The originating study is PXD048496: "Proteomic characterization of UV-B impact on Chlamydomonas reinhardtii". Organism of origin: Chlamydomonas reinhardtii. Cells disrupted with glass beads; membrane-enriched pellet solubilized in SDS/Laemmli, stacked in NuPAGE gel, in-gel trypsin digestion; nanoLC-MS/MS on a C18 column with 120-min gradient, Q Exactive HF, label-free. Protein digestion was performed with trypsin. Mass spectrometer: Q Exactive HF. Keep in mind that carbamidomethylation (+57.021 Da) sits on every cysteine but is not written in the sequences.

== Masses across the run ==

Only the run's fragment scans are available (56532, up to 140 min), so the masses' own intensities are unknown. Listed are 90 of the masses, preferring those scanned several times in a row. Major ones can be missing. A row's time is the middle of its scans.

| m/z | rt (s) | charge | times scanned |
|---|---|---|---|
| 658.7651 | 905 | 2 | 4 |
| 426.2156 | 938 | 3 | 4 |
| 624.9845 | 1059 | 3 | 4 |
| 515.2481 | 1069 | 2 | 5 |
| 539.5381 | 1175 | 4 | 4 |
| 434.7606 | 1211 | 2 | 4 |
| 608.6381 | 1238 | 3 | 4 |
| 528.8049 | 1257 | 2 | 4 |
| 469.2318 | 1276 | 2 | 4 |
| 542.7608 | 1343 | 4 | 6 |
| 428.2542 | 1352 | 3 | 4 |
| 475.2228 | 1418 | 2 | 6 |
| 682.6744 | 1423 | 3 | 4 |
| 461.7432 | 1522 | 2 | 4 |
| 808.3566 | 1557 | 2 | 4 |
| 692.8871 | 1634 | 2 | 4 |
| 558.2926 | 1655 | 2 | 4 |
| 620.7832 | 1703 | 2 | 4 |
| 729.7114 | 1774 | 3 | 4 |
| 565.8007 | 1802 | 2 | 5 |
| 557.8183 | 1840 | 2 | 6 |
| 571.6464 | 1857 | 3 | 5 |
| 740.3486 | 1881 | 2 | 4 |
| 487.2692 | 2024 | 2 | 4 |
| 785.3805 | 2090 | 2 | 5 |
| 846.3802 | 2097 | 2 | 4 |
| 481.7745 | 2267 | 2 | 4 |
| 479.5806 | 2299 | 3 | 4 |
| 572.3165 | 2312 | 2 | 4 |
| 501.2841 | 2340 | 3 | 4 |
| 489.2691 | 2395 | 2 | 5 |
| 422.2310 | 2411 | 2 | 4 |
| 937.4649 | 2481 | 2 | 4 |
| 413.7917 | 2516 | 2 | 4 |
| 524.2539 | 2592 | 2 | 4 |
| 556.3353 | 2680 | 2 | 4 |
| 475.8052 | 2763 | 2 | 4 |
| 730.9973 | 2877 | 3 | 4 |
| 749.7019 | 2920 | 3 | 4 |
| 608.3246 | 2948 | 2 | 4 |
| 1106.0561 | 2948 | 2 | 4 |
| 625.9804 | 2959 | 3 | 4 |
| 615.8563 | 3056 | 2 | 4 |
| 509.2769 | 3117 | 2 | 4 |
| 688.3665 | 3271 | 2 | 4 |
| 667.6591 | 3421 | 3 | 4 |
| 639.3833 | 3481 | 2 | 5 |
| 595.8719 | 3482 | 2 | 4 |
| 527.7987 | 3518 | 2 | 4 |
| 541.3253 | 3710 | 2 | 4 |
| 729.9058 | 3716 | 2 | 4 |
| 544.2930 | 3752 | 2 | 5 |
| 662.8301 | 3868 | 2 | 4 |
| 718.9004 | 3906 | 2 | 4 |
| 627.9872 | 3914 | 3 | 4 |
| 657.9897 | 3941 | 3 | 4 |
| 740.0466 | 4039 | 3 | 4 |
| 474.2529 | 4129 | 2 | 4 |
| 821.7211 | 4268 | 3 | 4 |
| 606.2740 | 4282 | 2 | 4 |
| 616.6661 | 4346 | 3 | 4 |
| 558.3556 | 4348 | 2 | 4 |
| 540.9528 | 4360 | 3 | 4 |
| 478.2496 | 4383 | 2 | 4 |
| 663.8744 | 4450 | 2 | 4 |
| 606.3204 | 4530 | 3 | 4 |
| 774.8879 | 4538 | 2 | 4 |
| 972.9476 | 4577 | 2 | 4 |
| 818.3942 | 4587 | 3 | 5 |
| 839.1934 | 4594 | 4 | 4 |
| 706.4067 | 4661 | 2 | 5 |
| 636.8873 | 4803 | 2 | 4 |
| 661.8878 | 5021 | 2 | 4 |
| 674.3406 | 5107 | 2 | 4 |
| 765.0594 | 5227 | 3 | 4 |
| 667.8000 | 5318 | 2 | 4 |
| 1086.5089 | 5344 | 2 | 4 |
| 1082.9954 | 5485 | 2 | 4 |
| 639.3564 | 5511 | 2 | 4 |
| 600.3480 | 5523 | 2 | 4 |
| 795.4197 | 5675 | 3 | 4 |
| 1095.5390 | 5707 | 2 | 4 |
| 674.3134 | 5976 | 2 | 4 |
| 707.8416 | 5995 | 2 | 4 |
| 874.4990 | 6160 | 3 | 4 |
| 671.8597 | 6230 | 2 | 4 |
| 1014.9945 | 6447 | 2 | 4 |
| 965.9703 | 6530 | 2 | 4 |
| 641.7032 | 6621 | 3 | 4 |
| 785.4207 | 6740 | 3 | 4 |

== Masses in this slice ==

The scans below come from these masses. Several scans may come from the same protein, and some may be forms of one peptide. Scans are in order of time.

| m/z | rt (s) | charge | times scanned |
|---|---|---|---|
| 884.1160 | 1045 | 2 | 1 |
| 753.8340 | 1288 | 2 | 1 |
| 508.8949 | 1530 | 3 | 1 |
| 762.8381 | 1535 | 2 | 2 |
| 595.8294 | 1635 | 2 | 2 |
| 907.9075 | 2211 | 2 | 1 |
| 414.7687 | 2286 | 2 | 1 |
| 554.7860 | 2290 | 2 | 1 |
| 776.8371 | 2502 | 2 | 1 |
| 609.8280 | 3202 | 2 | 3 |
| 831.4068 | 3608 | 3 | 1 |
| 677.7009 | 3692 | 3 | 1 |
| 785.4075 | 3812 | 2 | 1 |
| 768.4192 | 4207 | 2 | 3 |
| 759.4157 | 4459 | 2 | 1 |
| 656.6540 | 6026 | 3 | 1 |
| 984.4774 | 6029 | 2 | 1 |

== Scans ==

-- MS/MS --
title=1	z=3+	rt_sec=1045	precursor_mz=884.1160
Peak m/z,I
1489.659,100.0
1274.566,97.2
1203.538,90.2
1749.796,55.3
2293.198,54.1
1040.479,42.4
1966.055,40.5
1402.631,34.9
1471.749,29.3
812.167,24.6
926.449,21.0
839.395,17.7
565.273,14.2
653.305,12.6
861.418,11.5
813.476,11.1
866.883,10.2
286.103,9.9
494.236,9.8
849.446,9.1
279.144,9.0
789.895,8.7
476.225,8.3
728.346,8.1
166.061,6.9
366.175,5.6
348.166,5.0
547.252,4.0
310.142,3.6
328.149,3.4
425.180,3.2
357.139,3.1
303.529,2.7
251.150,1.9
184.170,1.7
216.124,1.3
Interpreted peaks: none made
Possible peptides: unknown

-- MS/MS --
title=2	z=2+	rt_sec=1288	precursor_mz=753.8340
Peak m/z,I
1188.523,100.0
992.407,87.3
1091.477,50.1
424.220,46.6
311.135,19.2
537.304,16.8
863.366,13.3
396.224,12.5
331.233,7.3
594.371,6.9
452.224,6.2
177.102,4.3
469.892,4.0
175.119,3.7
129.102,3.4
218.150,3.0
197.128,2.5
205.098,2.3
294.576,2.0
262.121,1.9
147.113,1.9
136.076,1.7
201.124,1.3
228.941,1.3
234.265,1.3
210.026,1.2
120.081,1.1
Interpreted peaks: 120.081: immonium F | 136.076: immonium Y | 175.119: y1 | 177.102: a2 | 197.128: PV internal | 205.098: b2 | 262.121: FN internal | 452.224: y3 | 863.366: y7 | 992.407: y8 | 1091.477: y9 | 1188.523: y10
Possible peptides:
1. GFNPVEDAQD[Dehydrated]NYR: uncertain, 45%
2. GFNPVED[Dehydrated]AQDNYR: uncertain, 40%
These differ only in where the modification sits.

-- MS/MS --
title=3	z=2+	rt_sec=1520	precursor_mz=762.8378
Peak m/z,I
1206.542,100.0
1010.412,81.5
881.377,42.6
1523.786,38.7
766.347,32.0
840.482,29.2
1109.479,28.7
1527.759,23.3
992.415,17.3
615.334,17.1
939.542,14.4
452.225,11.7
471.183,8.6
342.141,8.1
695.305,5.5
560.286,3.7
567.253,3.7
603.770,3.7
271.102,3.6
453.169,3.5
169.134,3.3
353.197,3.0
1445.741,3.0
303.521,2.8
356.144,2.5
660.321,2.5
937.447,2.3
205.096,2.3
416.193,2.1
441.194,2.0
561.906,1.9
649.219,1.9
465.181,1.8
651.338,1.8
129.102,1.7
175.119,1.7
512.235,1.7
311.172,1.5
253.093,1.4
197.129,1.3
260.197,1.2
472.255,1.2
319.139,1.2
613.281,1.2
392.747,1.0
Interpreted peaks: 169.134: PV-CO internal | 175.119: y1 | 197.129: PV internal | 205.096: b2 | 311.172: NPV internal | 319.139: b3 | 416.193: b4 | 441.194: y7++ | 452.225: y3 | 512.235: PVEDA internal | 567.253: y4 | 603.770: y10++ | 695.305: y5 | 766.347: y6 | 881.377: y7 | 992.415: y8-H2O | 1010.412: y8 | 1109.479: y9 | 1206.542: y10
Possible peptides:
1. GFNPVEDAQDNYR: secure, 99%

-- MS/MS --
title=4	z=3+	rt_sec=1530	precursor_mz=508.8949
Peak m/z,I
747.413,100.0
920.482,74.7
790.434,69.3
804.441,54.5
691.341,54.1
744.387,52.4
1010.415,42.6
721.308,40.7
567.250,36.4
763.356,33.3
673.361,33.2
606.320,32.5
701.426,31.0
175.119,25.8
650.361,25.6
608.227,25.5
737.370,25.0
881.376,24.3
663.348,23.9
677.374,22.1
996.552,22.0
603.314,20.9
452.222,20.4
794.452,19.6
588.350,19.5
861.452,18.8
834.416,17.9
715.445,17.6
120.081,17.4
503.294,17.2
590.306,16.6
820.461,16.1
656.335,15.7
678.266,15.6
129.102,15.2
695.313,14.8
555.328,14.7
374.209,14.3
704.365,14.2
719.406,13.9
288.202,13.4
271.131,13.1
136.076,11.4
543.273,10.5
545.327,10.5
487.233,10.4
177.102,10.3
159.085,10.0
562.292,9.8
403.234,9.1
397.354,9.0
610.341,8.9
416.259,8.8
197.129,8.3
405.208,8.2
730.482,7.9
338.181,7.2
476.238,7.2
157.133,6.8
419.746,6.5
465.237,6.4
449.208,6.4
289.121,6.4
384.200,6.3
Same neutral mass as scan 3, in a different charge state and at about the same time. The peaks in common include that scan's y1, y3, y4, y5, y7 and y8.
Interpreted peaks: 120.081: immonium F | 136.076: immonium Y | 175.119: y1 | 177.102: a2 | 338.181: y2 | 452.222: y3 | 567.250: y4 | 695.313: y5 | 881.376: y7 | 1010.415: y8
Possible peptides:
1. GFNPVEDAQDNYR: secure, 99%

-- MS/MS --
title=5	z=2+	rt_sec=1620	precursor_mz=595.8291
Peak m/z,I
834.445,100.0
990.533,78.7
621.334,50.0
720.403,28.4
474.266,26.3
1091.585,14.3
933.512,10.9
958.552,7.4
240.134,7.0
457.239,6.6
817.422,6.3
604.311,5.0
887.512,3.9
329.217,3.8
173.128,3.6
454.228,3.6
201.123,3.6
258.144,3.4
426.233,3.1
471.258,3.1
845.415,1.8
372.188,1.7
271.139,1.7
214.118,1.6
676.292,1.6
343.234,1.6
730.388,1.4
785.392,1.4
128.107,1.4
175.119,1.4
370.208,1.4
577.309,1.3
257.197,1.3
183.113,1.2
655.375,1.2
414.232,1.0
Interpreted peaks: 173.128: a2 | 175.119: y1 | 183.113: b2-H2O | 201.123: b2 | 214.118: VN internal | 240.134: b3-H2O | 258.144: b3 | 271.139: GVN internal | 370.208: GVNV internal | 372.188: TGVN internal | 454.228: b5-NH3 | 457.239: y4-NH3 | 471.258: b5 | 474.266: y4 | 604.311: y5-NH3 | 621.334: y5 | 720.403: y6 | 817.422: y7-NH3 | 834.445: y7 | 933.512: y8 | 990.533: y9 | 1091.585: y10
Possible peptides:
1. VTGVNVFPTTR: secure, 99%

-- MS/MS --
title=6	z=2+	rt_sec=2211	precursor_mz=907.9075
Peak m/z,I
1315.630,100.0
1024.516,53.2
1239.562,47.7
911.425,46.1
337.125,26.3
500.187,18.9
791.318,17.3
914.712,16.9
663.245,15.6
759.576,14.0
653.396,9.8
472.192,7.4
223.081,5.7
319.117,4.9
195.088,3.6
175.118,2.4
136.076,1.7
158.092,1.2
Interpreted peaks: 136.076: immonium Y | 158.092: y1-NH3 | 175.118: y1 | 195.088: a2 | 223.081: b2 | 319.117: b3-H2O | 337.125: b3 | 472.192: a4 | 500.187: b4 | 663.245: b5 | 791.318: b6 | 911.425: y8 | 1024.516: y9 | 1315.630: y11
Possible peptides:
1. [Formyl]-GHNYYQIEFTASNSR: probable, 85%

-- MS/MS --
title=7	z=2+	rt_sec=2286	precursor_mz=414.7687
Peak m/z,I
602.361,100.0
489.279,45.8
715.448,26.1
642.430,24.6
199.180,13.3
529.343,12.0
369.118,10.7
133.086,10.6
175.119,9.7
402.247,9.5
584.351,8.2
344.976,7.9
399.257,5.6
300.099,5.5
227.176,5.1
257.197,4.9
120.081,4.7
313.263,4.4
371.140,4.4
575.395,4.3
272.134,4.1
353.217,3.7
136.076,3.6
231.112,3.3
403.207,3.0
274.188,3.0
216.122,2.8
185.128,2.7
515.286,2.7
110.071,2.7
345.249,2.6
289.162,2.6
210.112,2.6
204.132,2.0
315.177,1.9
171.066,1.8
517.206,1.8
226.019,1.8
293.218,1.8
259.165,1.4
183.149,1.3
Interpreted peaks: 175.119: y1 | 199.180: a2 | 227.176: b2 | 272.134: y3-NH3 | 289.162: y3 | 402.247: y4 | 489.279: y5 | 584.351: y6-H2O | 602.361: y6 | 715.448: y7
Possible peptides:
1. LLLSLGGR: secure, 99%

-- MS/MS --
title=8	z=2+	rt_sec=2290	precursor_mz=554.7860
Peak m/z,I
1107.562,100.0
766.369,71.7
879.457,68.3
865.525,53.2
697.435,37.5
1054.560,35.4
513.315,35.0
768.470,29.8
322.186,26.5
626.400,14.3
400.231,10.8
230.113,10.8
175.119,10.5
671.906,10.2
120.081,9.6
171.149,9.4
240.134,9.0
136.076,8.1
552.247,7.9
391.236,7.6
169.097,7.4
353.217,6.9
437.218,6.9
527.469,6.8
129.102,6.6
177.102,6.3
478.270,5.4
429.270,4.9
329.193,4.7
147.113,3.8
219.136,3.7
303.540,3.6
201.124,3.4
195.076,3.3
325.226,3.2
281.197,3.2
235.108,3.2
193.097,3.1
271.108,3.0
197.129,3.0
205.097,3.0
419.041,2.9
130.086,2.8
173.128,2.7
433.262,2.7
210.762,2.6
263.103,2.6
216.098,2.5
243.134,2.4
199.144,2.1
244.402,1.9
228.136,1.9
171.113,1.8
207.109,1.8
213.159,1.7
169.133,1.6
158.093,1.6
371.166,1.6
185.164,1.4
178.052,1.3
Interpreted peaks: 120.081: immonium F | 158.093: y1-NH3 | 175.119: y1 | 230.113: b2 | 322.186: y2 | 437.218: y3 | 552.247: y4 | 766.369: y6 | 879.457: y7
Possible peptides:
1. TQITLDDFR: secure, 99%

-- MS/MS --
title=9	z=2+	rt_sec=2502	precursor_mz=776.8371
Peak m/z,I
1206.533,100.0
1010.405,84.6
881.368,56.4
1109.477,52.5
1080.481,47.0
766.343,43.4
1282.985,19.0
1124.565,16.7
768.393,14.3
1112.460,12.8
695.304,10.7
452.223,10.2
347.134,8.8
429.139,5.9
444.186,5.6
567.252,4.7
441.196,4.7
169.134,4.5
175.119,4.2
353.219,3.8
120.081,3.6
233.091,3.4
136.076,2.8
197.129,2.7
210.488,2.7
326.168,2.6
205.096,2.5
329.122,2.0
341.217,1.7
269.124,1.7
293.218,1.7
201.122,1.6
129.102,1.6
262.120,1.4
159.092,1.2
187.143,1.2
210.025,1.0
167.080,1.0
Against scan 4, this peptide measures about 28.00 Da heavier. Recurring here: that scan's y1, y3, y4, y5, y7 and y8.
Interpreted peaks: 120.081: immonium F | 136.076: immonium Y | 169.134: PV-CO internal | 175.119: y1 | 197.129: PV internal | 205.096: a2 | 233.091: b2 | 262.120: FN internal | 326.168: PVE internal | 329.122: b3-H2O | 347.134: b3 | 441.196: y7++ | 444.186: b4 | 452.223: y3 | 567.252: y4 | 695.304: y5 | 766.343: y6 | 881.368: y7 | 1010.405: y8 | 1109.477: y9 | 1206.533: y10
Possible peptides:
1. [Formyl]-GFNPVEDAQDNYR: probable, 85%

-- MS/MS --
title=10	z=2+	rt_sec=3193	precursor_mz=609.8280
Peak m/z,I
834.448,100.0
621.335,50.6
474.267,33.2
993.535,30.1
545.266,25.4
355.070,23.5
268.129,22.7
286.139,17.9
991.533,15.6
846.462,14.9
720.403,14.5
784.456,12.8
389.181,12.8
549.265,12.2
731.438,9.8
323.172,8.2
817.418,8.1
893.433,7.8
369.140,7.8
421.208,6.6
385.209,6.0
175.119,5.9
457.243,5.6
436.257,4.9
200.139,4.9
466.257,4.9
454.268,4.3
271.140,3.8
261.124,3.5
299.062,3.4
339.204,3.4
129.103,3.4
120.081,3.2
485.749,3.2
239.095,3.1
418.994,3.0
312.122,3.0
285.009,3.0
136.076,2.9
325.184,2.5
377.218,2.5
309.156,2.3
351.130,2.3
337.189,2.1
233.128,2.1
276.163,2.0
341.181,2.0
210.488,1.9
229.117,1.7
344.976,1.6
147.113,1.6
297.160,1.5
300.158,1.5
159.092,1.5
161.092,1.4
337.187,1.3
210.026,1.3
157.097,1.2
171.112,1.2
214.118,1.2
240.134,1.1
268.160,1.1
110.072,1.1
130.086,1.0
Against scan 5, the neutral mass is about 28.00 Da heavier. Shared peaks include scan 5's y1, y4, y5, y6 and y7. Shifted by that mass: scan 5's b2 to 229.117, b3 to 286.139.
Interpreted peaks: 120.081: immonium F | 129.103: GV-CO internal | 157.097: GV internal | 175.119: y1 | 214.118: VN internal | 229.117: b2 | 268.129: b3-H2O | 271.140: GVN internal | 276.163: y2 | 286.139: b3 | 377.218: y3 | 385.209: b4 | 457.243: y4-NH3 | 474.267: y4 | 621.335: y5 | 720.403: y6 | 817.418: y7-NH3 | 834.448: y7
Possible peptides:
1. [Formyl]-VTGVNVFPTTR: probable, 90%

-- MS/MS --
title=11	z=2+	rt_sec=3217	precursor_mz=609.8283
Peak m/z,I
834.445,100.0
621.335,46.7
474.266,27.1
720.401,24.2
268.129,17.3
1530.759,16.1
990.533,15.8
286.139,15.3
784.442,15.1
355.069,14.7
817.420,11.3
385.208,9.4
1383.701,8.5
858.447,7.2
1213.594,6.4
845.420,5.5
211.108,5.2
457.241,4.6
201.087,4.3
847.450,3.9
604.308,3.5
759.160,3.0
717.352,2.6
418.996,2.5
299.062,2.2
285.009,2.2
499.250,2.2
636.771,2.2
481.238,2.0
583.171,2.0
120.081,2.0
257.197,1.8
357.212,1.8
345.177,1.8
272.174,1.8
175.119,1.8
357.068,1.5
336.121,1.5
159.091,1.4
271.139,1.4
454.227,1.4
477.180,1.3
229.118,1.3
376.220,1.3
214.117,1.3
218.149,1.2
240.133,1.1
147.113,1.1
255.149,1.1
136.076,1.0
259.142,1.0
Same precursor as scan 10 and at about the same time. Recurring here: scan 10's b2, b3, b4, y1, y4, y5, y6 and y7.
Interpreted peaks: 120.081: immonium F | 175.119: y1 | 211.108: b2-H2O | 214.117: VN internal | 229.118: b2 | 259.142: y2-NH3 | 268.129: b3-H2O | 271.139: GVN internal | 286.139: b3 | 357.212: a4 | 385.208: b4 | 457.241: y4-NH3 | 474.266: y4 | 481.238: b5-H2O | 499.250: b5 | 604.308: y5-NH3 | 621.335: y5 | 720.401: y6 | 817.420: y7-NH3 | 834.445: y7 | 990.533: y9
Possible peptides:
1. [Formyl]-VTGVNVFPTTR: probable, 85%

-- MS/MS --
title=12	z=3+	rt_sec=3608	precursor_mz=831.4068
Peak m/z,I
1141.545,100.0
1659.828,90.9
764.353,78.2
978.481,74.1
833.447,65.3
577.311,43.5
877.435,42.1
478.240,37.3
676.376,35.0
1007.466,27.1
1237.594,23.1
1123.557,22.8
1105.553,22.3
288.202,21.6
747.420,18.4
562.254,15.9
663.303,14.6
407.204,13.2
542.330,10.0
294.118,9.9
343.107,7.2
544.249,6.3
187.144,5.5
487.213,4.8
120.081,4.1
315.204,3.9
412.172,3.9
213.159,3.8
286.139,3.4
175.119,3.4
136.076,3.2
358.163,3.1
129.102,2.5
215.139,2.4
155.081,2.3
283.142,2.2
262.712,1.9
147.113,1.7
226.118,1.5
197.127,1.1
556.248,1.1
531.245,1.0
Interpreted peaks: 120.081: immonium F | 136.076: immonium Y | 175.119: y1 | 187.144: TL-CO internal | 197.127: TL-H2O internal | 215.139: TL internal | 294.118: b2 | 407.204: b3 | 478.240: b4 | 544.249: y5-H2O | 562.254: y5 | 577.311: b5 | 663.303: y6 | 676.376: b6 | 747.420: b7 | 764.353: y7 | 877.435: y8 | 978.481: y9 | 1141.545: y10
Possible peptides:
1. [Formyl]-HQLAVVAANNGTFYTLTTGSNER: probable, 85%

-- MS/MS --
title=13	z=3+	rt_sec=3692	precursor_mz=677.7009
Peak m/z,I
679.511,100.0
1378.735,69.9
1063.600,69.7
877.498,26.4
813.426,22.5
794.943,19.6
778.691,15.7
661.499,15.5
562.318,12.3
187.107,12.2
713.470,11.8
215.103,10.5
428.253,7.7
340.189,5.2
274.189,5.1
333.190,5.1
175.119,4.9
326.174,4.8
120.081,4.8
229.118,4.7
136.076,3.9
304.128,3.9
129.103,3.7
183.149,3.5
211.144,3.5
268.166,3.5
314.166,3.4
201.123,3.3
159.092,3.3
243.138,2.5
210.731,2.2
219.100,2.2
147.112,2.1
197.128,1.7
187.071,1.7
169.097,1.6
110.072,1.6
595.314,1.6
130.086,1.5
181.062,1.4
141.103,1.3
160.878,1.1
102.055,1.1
Interpreted peaks: 102.055: immonium E | 129.103: y1-H2O | 130.086: y1-NH3 | 147.112: y1 | 183.149: PL-CO internal | 187.107: a2 | 201.123: VT internal | 211.144: PL internal | 215.103: b2 | 229.118: VE internal | 314.166: b3 | 340.189: EPL internal | 562.318: y5 | 794.943: y15++ | 877.498: y8 | 1063.600: y10 | 1378.735: y13
Possible peptides:
1. DVVEPLESVSVTLTATDKK: probable, 90%

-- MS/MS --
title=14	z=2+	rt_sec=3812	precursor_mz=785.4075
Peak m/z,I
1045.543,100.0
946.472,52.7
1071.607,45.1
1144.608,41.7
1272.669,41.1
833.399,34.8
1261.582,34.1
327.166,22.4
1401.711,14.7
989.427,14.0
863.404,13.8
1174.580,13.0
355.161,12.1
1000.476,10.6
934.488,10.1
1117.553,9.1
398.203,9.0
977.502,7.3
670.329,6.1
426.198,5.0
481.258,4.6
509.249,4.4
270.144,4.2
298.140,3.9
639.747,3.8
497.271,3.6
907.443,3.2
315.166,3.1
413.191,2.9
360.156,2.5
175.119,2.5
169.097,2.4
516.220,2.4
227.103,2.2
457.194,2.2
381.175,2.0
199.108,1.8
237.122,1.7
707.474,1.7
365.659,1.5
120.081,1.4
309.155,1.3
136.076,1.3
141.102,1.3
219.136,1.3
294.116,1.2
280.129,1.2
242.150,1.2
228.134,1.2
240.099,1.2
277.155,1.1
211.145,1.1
Interpreted peaks: 120.081: immonium F | 136.076: immonium Y | 141.102: a2 | 169.097: b2 | 175.119: y1 | 199.108: PE-CO internal | 227.103: PE internal | 228.134: QV internal | 270.144: a3 | 277.155: LY internal | 280.129: b3-H2O | 298.140: b3 | 355.161: PEQ internal | 398.203: a4 | 426.198: b4 | 670.329: y5 | 833.399: y6 | 946.472: y7 | 1045.543: y8 | 1144.608: y9 | 1272.669: y10 | 1401.711: y11
Possible peptides:
1. APEQVVLYFNAYR: secure, 99%

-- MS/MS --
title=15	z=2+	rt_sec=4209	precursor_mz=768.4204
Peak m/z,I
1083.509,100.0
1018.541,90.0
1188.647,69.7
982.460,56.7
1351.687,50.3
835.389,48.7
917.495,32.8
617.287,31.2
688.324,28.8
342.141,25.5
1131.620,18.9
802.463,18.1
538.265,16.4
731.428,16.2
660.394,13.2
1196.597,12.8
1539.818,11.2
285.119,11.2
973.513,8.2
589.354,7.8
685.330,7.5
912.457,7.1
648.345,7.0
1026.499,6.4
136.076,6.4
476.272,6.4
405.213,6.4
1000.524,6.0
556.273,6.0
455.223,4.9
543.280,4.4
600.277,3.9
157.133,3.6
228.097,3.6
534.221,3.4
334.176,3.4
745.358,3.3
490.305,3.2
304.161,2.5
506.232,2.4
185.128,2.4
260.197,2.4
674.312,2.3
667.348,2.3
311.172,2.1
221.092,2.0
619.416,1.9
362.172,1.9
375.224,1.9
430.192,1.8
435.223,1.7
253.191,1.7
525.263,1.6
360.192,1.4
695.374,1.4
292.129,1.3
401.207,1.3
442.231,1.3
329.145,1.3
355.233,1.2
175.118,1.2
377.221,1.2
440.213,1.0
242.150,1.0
Interpreted peaks: 136.076: immonium Y | 157.133: a2 | 185.128: b2 | 221.092: YG internal | 260.197: y2 | 329.145: DAAA internal | 334.176: LYG internal | 375.224: y3 | 377.221: a4 | 405.213: b4 | 435.223: YGLT internal | 476.272: y4 | 589.354: y5 | 660.394: y6 | 667.348: y13-H2O++ | 731.428: y7 | 802.463: y8 | 917.495: y9 | 1000.524: y10-H2O | 1018.541: y10 | 1131.620: y11 | 1188.647: y12
Possible peptides:
1. ALYGLTDAAALTDLK: secure, 99%

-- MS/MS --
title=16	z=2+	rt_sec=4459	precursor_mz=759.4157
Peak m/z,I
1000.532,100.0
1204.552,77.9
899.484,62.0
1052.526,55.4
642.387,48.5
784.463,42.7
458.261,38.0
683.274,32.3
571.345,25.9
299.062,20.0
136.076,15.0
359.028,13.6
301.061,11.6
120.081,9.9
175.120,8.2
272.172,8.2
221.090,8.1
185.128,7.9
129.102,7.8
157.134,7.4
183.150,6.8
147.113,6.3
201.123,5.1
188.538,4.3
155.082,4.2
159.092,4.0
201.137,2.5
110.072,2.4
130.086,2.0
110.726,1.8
Compared with scan 15, this peptide measures about 18.01 Da lighter. The peaks in common include that scan's b2. Shifted by that mass: that scan's y4 to 458.261, y5 to 571.345, y6 to 642.387, y8 to 784.463, y9 to 899.484.
Interpreted peaks: 129.102: y1-H2O | 130.086: y1-NH3 | 136.076: immonium Y | 147.113: y1 | 157.134: a2 | 185.128: b2 | 221.090: YG internal | 458.261: y4 | 571.345: y5 | 642.387: y6 | 784.463: y8 | 899.484: y9 | 1000.532: y10
Possible peptides:
1. ALYGLTDAAALTD[Dehydrated]LK: favoured, 75%
2. ALYGLTDAAALT[Dehydrated]DLK: outside chance, 15%
These differ only in where the modification sits.

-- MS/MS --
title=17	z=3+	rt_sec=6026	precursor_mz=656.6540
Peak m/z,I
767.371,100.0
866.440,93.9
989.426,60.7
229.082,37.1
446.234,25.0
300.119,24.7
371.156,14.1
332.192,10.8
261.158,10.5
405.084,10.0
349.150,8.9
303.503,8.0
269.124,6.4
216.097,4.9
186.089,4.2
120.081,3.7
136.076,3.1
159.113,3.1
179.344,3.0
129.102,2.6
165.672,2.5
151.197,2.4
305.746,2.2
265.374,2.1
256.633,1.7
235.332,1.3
Interpreted peaks: 120.081: immonium F | 129.102: y1-H2O | 136.076: immonium Y | 186.089: AN internal | 216.097: NT internal | 229.082: b2 | 261.158: y2 | 300.119: b3 | 332.192: y3 | 349.150: AYN internal | 371.156: b4 | 446.234: y4 | 767.371: y7 | 866.440: y8 | 989.426: b10
Possible peptides:
1. [Formyl]-EAAANTAFNAIVSAYNANK: probable, 90%

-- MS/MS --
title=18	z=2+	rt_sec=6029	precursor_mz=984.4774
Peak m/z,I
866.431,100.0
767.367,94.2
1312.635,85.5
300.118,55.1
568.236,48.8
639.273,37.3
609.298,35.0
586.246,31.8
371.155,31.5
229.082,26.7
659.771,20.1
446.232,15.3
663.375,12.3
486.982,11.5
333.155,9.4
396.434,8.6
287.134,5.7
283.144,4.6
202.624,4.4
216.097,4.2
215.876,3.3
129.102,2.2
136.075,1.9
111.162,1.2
Interpreted peaks: 129.102: y1-H2O | 136.075: immonium Y | 216.097: NT internal | 229.082: b2 | 287.134: ANT internal | 300.118: b3 | 333.155: AFN internal | 371.155: b4 | 446.232: y4 | 568.236: b6-H2O | 586.246: b6 | 609.298: y5 | 639.273: b7-H2O | 767.367: y7 | 866.431: y8
Possible peptides:
1. [Formyl]-EAAANTAFNAIVSAYNANK: uncertain, 40%

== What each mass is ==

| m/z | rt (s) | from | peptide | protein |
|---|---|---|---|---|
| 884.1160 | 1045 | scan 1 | unassigned | - |
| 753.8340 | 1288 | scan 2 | GFNPVEDAQD[Dehydrated]NYR (site uncertain) | PsbP C-terminal domain-containing protein (A8IKE6) |
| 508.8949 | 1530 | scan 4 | GFNPVEDAQDNYR | PsbP C-terminal domain-containing protein (A8IKE6) |
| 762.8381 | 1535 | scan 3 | GFNPVEDAQDNYR | PsbP C-terminal domain-containing protein (A8IKE6) |
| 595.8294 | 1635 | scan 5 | VTGVNVFPTTR | Flagellar associated protein (A0A2K3E0J7) |
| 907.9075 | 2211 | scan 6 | [Formyl]-GHNYYQIEFTASNSR | PsbP C-terminal domain-containing protein (A8IKE6) |
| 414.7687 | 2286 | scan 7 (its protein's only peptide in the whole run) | LLLSLGGR | VASt domain-containing protein (A0A2K3CTR2) (rests on one peptide) |
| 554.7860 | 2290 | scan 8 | TQITLDDFR | Flagellar associated protein (A0A2K3E0J7) |
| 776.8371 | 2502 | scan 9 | [Formyl]-GFNPVEDAQDNYR | PsbP C-terminal domain-containing protein (A8IKE6) |
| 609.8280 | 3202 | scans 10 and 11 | [Formyl]-VTGVNVFPTTR | Flagellar associated protein (A0A2K3E0J7) |
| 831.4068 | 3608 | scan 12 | [Formyl]-HQLAVVAANNGTFYTLTTGSNER | PsbP C-terminal domain-containing protein (A8IKE6) |
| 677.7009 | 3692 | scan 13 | DVVEPLESVSVTLTATDKK | PsbP C-terminal domain-containing protein (A8IKE6) |
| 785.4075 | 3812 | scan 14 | APEQVVLYFNAYR | Flagellar associated protein (A0A2K3E0J7) |
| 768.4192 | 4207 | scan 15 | ALYGLTDAAALTDLK | Flagellar associated protein (A0A2K3E0J7) |
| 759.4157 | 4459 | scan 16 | ALYGLTDAAALTD[Dehydrated]LK (site uncertain) | Flagellar associated protein (A0A2K3E0J7) |
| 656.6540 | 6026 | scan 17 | [Formyl]-EAAANTAFNAIVSAYNANK | Flagellar associated protein (A0A2K3E0J7) |
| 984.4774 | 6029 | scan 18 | [Formyl]-EAAANTAFNAIVSAYNANK (only a guess) | Flagellar associated protein (A0A2K3E0J7), if the peptide is right |

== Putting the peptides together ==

- Scans 2, 3, 4, 6, 9, 12 and 13: 4 peptides of PsbP C-terminal domain-containing protein (CHLRE_12g509050v5, A8IKE6). These scans cover residues 68-80, 101-119, 158-172 and 176-198 of its 218 residues.
- Scans 5, 8, 10, 11, 14, 15, 16 and 17: 5 peptides of Flagellar associated protein (CHLRE_02g081050v5, A0A2K3E0J7). These scans cover residues 37-47, 218-236, 269-281 and 349-372 of its 529 residues. Scan 18 may belong here too.